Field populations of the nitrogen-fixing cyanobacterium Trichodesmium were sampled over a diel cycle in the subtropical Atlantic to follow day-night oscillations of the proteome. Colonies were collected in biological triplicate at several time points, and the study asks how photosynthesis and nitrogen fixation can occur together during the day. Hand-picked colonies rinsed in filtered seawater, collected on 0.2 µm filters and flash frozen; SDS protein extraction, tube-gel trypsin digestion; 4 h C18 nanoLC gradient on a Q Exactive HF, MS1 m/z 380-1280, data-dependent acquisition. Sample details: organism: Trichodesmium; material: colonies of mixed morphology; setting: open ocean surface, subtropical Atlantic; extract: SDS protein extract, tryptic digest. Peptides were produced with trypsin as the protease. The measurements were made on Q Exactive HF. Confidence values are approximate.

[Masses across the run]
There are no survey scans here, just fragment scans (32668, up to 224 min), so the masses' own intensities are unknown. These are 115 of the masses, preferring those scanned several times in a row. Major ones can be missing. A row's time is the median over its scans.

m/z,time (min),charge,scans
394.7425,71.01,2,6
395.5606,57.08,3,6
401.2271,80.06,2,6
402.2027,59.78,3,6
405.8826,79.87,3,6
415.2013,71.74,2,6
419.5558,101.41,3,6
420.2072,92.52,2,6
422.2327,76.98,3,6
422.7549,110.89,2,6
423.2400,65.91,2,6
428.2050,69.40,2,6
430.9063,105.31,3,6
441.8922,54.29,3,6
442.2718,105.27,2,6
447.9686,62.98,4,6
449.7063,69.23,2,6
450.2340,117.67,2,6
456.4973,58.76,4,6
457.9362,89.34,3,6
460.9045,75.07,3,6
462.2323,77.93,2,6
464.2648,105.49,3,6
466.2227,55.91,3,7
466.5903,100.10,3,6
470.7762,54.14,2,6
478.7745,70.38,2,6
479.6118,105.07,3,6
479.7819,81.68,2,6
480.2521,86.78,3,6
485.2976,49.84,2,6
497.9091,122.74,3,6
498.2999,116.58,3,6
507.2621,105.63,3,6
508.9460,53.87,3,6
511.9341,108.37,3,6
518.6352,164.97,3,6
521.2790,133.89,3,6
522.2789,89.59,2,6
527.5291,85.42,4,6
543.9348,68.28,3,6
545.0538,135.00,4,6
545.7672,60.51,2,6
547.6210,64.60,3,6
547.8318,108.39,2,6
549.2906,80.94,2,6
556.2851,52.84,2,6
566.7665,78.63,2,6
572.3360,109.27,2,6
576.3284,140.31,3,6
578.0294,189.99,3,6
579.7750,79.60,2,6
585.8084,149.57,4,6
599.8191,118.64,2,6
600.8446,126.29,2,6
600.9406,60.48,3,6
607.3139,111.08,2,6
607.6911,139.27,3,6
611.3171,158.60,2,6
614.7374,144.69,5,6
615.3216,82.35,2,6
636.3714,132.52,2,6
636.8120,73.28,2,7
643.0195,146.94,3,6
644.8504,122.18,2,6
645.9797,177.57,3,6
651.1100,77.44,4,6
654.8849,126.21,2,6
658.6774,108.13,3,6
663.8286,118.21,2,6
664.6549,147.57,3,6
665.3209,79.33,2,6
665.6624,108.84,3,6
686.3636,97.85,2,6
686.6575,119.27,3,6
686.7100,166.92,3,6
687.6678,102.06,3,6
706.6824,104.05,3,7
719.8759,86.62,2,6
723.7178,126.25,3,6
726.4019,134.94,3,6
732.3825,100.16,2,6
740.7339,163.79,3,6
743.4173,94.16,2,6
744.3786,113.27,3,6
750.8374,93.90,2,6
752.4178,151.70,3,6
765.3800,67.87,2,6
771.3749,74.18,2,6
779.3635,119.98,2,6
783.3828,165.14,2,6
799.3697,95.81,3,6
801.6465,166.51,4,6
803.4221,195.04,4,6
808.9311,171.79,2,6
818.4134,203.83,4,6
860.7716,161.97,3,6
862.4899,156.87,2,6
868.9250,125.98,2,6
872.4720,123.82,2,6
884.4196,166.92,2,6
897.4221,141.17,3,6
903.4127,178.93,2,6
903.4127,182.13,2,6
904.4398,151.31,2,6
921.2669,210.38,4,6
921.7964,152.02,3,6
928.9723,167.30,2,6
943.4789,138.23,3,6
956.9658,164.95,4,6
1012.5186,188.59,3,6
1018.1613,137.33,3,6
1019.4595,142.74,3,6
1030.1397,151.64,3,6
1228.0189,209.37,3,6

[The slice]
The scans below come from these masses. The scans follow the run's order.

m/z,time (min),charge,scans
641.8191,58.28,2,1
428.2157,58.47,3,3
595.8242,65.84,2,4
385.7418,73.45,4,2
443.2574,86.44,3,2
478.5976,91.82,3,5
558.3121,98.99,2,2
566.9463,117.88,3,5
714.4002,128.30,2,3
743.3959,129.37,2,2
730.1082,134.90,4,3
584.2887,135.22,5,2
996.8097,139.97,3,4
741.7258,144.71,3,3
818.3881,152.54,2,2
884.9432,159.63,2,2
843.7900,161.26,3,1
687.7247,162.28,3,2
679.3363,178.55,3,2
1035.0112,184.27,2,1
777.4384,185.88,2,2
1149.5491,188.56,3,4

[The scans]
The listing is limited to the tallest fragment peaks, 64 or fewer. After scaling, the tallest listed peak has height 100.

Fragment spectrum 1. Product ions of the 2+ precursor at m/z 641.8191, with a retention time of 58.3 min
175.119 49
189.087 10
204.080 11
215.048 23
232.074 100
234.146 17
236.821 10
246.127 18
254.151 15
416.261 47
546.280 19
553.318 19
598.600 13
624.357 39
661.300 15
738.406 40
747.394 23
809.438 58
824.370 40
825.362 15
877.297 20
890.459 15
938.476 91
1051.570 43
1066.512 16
Fragment matches: b2 at 232.074 | y9 at 938.476 | y8 at 809.438 | y1 at 175.119 | y4 at 416.261 | y10 at 1051.570 | y7 at 738.406 | y6 at 624.357 | y5 at 553.318 | a2 at 204.080
Plausible peptides:
#1 AC[Carbamidomethyl]IEANAHGLAR | secure

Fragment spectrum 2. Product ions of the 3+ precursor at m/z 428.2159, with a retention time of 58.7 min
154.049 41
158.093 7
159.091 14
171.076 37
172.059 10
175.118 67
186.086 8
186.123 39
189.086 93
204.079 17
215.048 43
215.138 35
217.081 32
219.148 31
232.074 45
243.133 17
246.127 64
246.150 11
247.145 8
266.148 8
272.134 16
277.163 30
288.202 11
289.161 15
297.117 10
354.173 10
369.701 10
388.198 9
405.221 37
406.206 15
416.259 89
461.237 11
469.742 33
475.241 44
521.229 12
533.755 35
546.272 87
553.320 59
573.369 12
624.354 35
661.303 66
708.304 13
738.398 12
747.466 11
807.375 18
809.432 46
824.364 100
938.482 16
Same neutral mass as scan 1, in a different charge state and at about the same time. The peaks in common include scan 1's b2, y1, y4, y5, y6, y7, y8 and y9.
Fragment matches: y4 at 416.259 | y1 at 175.118 | y5 at 553.320 | y8 at 809.432 | b2 at 232.074 | y8^2+ at 405.221 | y6 at 624.354 | y9^2+ at 469.742 | y5^2+ at 277.163 | a2 at 204.079 | y9 at 938.482 | y7 at 738.398 | y7^2+ at 369.701 | y1-NH3 at 158.093
Plausible peptides:
#1 AC[Carbamidomethyl]IEANAHGLAR | secure

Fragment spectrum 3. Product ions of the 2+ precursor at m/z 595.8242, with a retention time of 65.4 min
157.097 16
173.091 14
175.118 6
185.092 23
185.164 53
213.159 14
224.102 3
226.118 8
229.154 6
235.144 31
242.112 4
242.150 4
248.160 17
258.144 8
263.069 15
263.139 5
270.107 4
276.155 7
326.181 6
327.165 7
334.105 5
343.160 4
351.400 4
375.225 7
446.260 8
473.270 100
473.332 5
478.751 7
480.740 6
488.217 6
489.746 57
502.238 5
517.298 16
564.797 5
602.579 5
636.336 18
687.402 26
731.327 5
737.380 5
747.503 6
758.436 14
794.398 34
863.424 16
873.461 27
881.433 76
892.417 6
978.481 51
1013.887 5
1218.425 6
Fragment matches: y4 at 473.270 | y8 at 881.433 | y9^2+ at 489.746 | a2 at 185.164 | y9 at 978.481 | y7 at 794.398 | int PS at 185.092 | y5 at 636.336 | y2 at 248.160 | int PS-CO at 157.097 | y8-H2O at 863.424 | b2 at 213.159 | int PQ at 226.118 | int PQT at 327.165 | y9-H2O^2+ at 480.740 | y6 at 737.380 | int PSGT at 343.160 | int PSG at 242.112 | int PSG-H2O at 224.102
Plausible peptides:
#1 VLPSGTYPQTK | secure

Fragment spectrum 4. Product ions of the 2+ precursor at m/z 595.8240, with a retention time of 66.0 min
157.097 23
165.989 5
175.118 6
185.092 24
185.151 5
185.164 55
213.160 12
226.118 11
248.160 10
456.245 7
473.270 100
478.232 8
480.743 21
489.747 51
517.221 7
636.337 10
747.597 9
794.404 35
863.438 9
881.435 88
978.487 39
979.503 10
The same precursor as scan 3. Shared peaks include that scan's b2, y2, y4, y5, y7, y8, y9 and y9^2+.
Fragment matches: y4 at 473.270 | y8 at 881.435 | a2 at 185.164 | y9^2+ at 489.747 | y9 at 978.487 | y7 at 794.404 | int PS at 185.092 | int PS-CO at 157.097 | y9-H2O^2+ at 480.743 | b2 at 213.160 | int PQ at 226.118 | y5 at 636.337 | y2 at 248.160 | y4-NH3 at 456.245
Plausible peptides:
#1 VLPSGTYPQTK | secure

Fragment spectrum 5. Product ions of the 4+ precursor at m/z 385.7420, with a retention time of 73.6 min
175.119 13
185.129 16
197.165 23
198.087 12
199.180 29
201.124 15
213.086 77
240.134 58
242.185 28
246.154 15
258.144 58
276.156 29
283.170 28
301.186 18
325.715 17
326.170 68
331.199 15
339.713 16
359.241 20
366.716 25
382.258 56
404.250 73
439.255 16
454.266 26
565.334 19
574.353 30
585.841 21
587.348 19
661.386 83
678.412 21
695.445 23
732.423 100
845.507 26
Fragment matches: y7 at 732.423 | y6 at 661.386 | int PD at 213.086 | y3 at 404.250 | int PDL at 326.170 | y2-H2O at 258.144 | y5 at 574.353 | y2 at 276.156 | b2 at 242.185 | b5-NH3^2+ at 283.170 | int LKPD at 454.266 | y8 at 845.507 | y7^2+ at 366.716 | b6 at 695.445 | b6-NH3 at 678.412 | y11^2+ at 585.841 | b5-NH3 at 565.334 | b6-NH3^2+ at 339.713 | int IA at 185.129 | int PDLI at 439.255 | y6^2+ at 331.199
Plausible peptides:
#1 KLKPDLIASGIKEK | secure

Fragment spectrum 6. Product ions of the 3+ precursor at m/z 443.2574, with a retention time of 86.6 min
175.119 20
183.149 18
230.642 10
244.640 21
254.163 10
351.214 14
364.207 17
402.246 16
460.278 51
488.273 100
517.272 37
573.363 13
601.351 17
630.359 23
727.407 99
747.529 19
Fragment matches: b4 at 488.273 | y6 at 727.407 | a4 at 460.278 | y4 at 517.272 | y5 at 630.359 | b4^2+ at 244.640 | y1 at 175.119 | y6^2+ at 364.207 | b5 at 601.351 | y3 at 402.246 | b3 at 351.214 | a5 at 573.363 | b2 at 254.163
Plausible peptides:
#1 RPPHIPIDNLR | secure

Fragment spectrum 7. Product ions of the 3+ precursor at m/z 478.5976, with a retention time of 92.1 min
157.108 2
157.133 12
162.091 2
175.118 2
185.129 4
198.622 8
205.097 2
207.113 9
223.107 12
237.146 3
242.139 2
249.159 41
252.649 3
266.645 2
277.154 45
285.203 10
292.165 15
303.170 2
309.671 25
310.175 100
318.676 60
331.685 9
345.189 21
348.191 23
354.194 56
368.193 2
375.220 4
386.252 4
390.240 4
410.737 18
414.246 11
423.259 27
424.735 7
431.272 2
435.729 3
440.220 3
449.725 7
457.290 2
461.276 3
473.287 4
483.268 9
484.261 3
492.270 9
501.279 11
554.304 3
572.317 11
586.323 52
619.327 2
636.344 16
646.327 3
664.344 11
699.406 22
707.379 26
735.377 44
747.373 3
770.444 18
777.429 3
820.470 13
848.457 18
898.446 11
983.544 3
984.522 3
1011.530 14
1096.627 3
Fragment matches: y2 at 310.175 | y4 at 586.323 | int IY at 277.154 | b6 at 735.377 | int IY-CO at 249.159 | y3 at 423.259 | a6 at 707.379 | int YAI at 348.191 | y5 at 699.406 | y6 at 770.444 | b7 at 848.457 | a5 at 636.344 | y2-H2O at 292.165 | b8 at 1011.530 | a7 at 820.470 | int AI-CO at 157.133 | b5 at 664.344 | b4 at 501.279 | b3 at 414.246 | b2 at 285.203 | b4-H2O at 483.268 | b3-H2O^2+ at 198.622 | b7^2+ at 424.735 | a3 at 386.252 | int IYI at 390.240 | int AI at 185.129 | int YIY at 440.220 | b5-H2O at 646.327 | int AIYI at 461.276 | b6^2+ at 368.193 | b4-H2O^2+ at 242.139
Plausible peptides:
#1 RKESYAIYIYK | secure

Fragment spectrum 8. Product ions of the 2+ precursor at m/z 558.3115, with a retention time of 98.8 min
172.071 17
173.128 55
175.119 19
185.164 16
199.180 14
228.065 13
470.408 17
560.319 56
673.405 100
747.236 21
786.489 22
Fragment matches: y6 at 673.405 | y5 at 560.319 | y7 at 786.489 | y1 at 175.119 | b2 at 172.071
Plausible peptides:
#1 NGGTIINIASR | secure

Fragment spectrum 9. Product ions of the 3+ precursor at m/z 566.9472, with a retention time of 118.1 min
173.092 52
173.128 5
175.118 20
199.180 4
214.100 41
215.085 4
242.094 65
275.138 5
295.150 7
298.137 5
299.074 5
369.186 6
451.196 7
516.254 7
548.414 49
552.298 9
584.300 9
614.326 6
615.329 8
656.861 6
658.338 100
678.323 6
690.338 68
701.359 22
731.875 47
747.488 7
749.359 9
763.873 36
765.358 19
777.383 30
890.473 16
Fragment matches: y12-CH4SO^2+ at 658.338 | y12^2+ at 690.338 | b2 at 173.092 | y13-CH4SO^2+ at 731.875 | y13^2+ at 763.873 | y7-CH4SO at 701.359 | y1 at 175.118 | y7 at 765.358 | y10-CH4SO^2+ at 552.298 | y10^2+ at 584.300 | int FPDR at 516.254 | y3 at 451.196 | y6 at 678.323 | y6-CH4SO at 614.326 | int PDR at 369.186
Plausible peptides:
#1 TAFPDRFVSGGIM[Oxidation]ER | secure

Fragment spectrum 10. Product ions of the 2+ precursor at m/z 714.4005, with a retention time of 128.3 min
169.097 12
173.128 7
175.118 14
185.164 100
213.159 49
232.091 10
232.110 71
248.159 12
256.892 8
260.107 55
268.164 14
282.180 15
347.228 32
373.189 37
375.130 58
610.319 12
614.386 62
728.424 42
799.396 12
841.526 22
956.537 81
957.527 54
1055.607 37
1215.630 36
Fragment matches: a2 at 185.164 | y9 at 956.537 | int VC[Carbamidomethyl]-CO at 232.110 | y6 at 614.386 | int C[Carbamidomethyl]VD at 375.130 | int VC[Carbamidomethyl] at 260.107 | b2 at 213.159 | y7 at 728.424 | b3 at 373.189 | y10 at 1055.607 | y11 at 1215.630 | y3 at 347.228 | int PAV at 268.164 | int PA at 169.097 | y2 at 248.159
Plausible peptides:
#1 LVC[Carbamidomethyl]VDINPAVVTK | secure

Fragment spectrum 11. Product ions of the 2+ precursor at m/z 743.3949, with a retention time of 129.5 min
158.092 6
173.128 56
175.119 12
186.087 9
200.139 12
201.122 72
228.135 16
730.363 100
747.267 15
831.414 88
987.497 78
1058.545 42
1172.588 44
Fragment matches: y7 at 730.363 | y8 at 831.414 | y10 at 987.497 | b2 at 201.122 | a2 at 173.128 | y12 at 1172.588 | y11 at 1058.545 | int LN at 228.135 | y1 at 175.119 | int LN-CO at 200.139 | int NA at 186.087 | y1-NH3 at 158.092
Plausible peptides:
#1 SLLNAGVTPC[Carbamidomethyl]GLGAR | secure

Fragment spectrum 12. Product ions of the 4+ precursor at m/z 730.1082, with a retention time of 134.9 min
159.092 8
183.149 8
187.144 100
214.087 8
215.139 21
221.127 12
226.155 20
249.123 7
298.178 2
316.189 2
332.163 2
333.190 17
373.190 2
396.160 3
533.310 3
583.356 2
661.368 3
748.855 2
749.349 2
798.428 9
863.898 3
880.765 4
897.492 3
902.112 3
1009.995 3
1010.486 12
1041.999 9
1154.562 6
Fragment matches: a2 at 187.144 | b2 at 215.139 | int PK at 226.155 | y2 at 333.190 | int TF-CO at 221.127 | y6 at 798.428 | y18^2+ at 1041.999 | imm. W at 159.092 | int TF at 249.123 | y20^2+ at 1154.562 | y18-CH4SO^2+ at 1009.995 | y4 at 533.310 | int TFM[Oxidation] at 396.160 | y7 at 897.492 | y5 at 661.368 | y13^2+ at 748.855 | int M[Oxidation]PK at 373.190 | b3-H2O at 298.178 | b3 at 316.189
Plausible peptides:
#1 TITFM[Oxidation]PKPIFNDNGSGM[Oxidation]HVHQSIWK | probable

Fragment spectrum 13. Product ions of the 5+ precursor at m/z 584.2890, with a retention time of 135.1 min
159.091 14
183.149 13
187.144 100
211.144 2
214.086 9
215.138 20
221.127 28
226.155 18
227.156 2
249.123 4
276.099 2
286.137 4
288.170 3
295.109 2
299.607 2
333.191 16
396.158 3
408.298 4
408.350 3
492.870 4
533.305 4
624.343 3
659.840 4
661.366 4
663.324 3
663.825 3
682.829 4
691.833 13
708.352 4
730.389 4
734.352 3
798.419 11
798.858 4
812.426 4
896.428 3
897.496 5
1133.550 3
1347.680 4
The same neutral mass as scan 12, in a different charge state and at about the same time. Recurring here: that scan's b2, y2, y4, y5, y6 and y7.
Fragment matches: a2 at 187.144 | int TF-CO at 221.127 | b2 at 215.138 | int PK at 226.155 | y2 at 333.191 | imm. W at 159.091 | int PI-CO at 183.149 | y12^2+ at 691.833 | y6 at 798.419 | y7 at 897.496 | int TF at 249.123 | y4 at 533.305 | y12-H2O^2+ at 682.829 | y5 at 661.366 | int TFM[Oxidation] at 396.158 | y11^2+ isotope at 663.825 | y11^2+ at 663.324 | int PK isotope at 227.156 | int FM[Oxidation] at 295.109 | int PI at 211.144
Plausible peptides:
#1 TITFM[Oxidation]PKPIFNDNGSGM[Oxidation]HVHQSIWK | probable

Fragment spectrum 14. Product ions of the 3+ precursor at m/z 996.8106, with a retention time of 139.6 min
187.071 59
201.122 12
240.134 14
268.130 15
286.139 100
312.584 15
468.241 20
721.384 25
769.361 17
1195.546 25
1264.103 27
Fragment matches: b3 at 286.139 | b2 at 187.071 | y20^2+ at 1195.546 | b5-H2O at 468.241 | y6 at 769.361 | b3-H2O at 268.130 | int IS at 201.122
Plausible peptides:
#1 EGVISLEEGKSM[Oxidation]QTELEITEGM[Oxidation]RFDK | uncertain

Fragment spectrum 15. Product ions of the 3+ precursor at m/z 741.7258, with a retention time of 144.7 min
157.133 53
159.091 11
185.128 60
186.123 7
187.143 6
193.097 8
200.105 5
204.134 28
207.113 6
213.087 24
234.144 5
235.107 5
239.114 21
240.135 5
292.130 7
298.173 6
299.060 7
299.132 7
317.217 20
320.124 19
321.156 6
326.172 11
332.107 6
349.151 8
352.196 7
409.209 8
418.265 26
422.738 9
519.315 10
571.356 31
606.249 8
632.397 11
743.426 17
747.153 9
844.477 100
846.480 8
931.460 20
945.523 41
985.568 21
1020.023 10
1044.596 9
Fragment matches: y8 at 844.477 | b2 at 185.128 | a2 at 157.133 | y9 at 945.523 | y2 at 204.134 | y4 at 418.265 | int PD at 213.087 | y3 at 317.217 | y6 at 632.397 | int PDL at 326.172 | y5 at 519.315 | y19^2+ at 1020.023 | y10 at 1044.596 | y8^2+ at 422.738 | int AYGG at 349.151 | int AYG at 292.130 | y2-H2O at 186.123 | int AY-CO at 207.113 | int VTP at 298.173 | int AY at 235.107
Plausible peptides:
#1 IAYGGAQEKFNVTPDLTTLGK | probable

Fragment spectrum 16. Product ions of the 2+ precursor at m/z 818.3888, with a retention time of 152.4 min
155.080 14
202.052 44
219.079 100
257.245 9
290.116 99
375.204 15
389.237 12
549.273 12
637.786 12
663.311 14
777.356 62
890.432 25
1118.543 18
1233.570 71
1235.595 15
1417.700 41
Fragment matches: b2 at 219.079 | b3 at 290.116 | y10 at 1233.570 | y6 at 777.356 | y12 at 1417.700 | y7 at 890.432 | y9 at 1118.543 | b2-CH4SO at 155.080 | y5 at 663.311 | y4 at 549.273 | y3 at 389.237
Plausible peptides:
#1 AM[Oxidation]ALDDLINNC[Carbamidomethyl]LEK | secure

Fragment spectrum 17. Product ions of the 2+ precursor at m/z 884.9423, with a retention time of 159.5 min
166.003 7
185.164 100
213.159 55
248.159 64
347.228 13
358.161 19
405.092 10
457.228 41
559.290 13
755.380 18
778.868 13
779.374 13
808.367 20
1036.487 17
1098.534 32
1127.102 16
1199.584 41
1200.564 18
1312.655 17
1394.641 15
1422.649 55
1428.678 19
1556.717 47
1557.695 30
Fragment matches: none made
Plausible peptides: unassigned

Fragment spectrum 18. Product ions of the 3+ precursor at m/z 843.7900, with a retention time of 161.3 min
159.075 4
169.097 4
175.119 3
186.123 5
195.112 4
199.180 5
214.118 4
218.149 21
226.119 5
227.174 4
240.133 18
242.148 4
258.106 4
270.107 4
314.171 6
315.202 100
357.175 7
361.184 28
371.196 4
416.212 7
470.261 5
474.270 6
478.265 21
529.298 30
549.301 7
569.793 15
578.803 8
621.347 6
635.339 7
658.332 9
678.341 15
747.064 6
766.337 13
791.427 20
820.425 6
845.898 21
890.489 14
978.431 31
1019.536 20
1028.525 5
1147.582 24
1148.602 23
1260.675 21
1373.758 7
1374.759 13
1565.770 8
Fragment matches: none made
Plausible peptides: no peptide assigned

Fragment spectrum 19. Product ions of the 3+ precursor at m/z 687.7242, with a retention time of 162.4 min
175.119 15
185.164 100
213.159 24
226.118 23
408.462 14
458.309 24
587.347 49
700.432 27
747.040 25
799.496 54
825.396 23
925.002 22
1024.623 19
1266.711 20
Fragment matches: a2 at 185.164 | y7 at 799.496 | b5 at 587.347 | y6 at 700.432 | b2 at 213.159 | y4 at 458.309 | int QP at 226.118 | y17^2+ at 925.002 | y12 at 1266.711 | y9 at 1024.623 | y1 at 175.119
Plausible peptides:
#1 LVFLNAHGGQPQVIEIVAR | probable

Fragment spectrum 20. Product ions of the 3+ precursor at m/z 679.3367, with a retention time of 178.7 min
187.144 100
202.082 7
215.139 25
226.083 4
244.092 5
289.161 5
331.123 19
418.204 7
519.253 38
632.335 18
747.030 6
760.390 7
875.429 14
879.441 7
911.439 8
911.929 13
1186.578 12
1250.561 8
Fragment matches: y5 at 519.253 | y6 at 632.335 | y8 at 875.429 | y11 at 1250.561 | y7 at 760.390 | y3 at 289.161
Plausible peptides:
#1 NLSTEIKDIM[Oxidation]DQISE[Methyl]GGR | outside chance

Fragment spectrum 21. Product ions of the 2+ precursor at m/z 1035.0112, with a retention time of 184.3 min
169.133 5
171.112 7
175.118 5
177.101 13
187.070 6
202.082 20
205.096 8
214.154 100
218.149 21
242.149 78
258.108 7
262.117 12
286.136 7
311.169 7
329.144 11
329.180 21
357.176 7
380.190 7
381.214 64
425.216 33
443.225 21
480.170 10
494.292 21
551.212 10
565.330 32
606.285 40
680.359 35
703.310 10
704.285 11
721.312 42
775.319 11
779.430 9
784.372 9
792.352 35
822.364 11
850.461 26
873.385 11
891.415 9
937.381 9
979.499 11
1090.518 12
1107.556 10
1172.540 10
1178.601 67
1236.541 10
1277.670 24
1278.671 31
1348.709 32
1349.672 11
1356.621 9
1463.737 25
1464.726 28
Fragment matches: a2 at 214.154 | b2 at 242.149 | y11 at 1178.601 | y3 at 381.214 | b6 at 721.312 | b5 at 606.285 | b7 at 792.352 | y6 at 680.359 | b4-H2O at 425.216 | y5 at 565.330 | y13 at 1348.709 | y12 isotope at 1278.671 | y8 at 850.461 | y14 at 1463.737 | y12 at 1277.670 | y2 at 218.149 | b4 at 443.225 | b3 at 329.180 | y4 at 494.292 | int SN at 202.082 | b10 at 1090.518 | y9 at 979.499 | b6-NH3 at 704.285 | b7-NH3 at 775.319 | int AQE at 329.144 | b6-H2O at 703.310 | int SNYD at 480.170 | y10 at 1107.556 | b8 at 891.415 | y7 at 779.430 | int QE at 258.108 | b1 at 171.112 | b3-H2O at 311.169 | int DAVA at 357.176 | int DA at 187.070
Plausible peptides:
#1 [Carbamidomethyl]-LASNYDAVAQEAVDAIYAK | probable

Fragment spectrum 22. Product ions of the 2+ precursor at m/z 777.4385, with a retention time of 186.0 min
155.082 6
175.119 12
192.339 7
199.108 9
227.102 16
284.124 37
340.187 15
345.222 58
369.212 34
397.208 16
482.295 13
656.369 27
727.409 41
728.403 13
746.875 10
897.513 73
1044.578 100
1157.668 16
Fragment matches: y10 at 1044.578 | y9 at 897.513 | y3 at 345.222 | y7 at 727.409 | int GPE at 284.124 | a4 at 369.212 | y6 at 656.369 | y11 at 1157.668 | int PE at 227.102 | b4 at 397.208 | int PEI at 340.187 | y1 at 175.119 | int PE-CO at 199.108 | int GP at 155.082
Plausible peptides:
#1 IGPEIFGIAPVDGLR | secure

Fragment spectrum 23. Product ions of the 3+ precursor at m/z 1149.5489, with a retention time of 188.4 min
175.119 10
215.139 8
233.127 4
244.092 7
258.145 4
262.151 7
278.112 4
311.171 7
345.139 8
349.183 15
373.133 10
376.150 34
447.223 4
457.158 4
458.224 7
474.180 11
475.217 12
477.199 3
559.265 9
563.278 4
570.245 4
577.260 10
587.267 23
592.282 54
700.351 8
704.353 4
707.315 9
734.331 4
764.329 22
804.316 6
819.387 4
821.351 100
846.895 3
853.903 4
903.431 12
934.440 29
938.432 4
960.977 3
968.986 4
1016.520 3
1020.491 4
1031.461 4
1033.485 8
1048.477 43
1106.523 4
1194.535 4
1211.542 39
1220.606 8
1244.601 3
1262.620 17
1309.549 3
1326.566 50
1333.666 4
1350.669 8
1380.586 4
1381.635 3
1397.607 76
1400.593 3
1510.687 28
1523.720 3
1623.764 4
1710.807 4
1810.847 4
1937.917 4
Fragment matches: none made
Plausible peptides: none found

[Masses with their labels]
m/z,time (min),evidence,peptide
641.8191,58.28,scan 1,AC[Carbamidomethyl]IEANAHGLAR
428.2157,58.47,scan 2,AC[Carbamidomethyl]IEANAHGLAR
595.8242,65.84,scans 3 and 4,VLPSGTYPQTK
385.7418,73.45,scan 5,KLKPDLIASGIKEK
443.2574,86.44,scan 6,RPPHIPIDNLR
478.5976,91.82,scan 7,RKESYAIYIYK
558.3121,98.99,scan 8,NGGTIINIASR
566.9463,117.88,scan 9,TAFPDRFVSGGIM[Oxidation]ER
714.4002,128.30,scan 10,LVC[Carbamidomethyl]VDINPAVVTK
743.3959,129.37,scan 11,SLLNAGVTPC[Carbamidomethyl]GLGAR
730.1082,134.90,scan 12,TITFM[Oxidation]PKPIFNDNGSGM[Oxidation]HVHQSIWK
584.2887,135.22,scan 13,TITFM[Oxidation]PKPIFNDNGSGM[Oxidation]HVHQSIWK
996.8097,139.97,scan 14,EGVISLEEGKSM[Oxidation]QTELEITEGM[Oxidation]RFDK (uncertain)
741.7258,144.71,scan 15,IAYGGAQEKFNVTPDLTTLGK
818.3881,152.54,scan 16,AM[Oxidation]ALDDLINNC[Carbamidomethyl]LEK
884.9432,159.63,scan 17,no label
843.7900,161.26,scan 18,no label
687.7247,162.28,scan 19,LVFLNAHGGQPQVIEIVAR
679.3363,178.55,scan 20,NLSTEIKDIM[Oxidation]DQISE[Methyl]GGR (only a guess)
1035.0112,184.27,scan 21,[Carbamidomethyl]-LASNYDAVAQEAVDAIYAK
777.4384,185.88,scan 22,IGPEIFGIAPVDGLR
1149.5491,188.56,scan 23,no label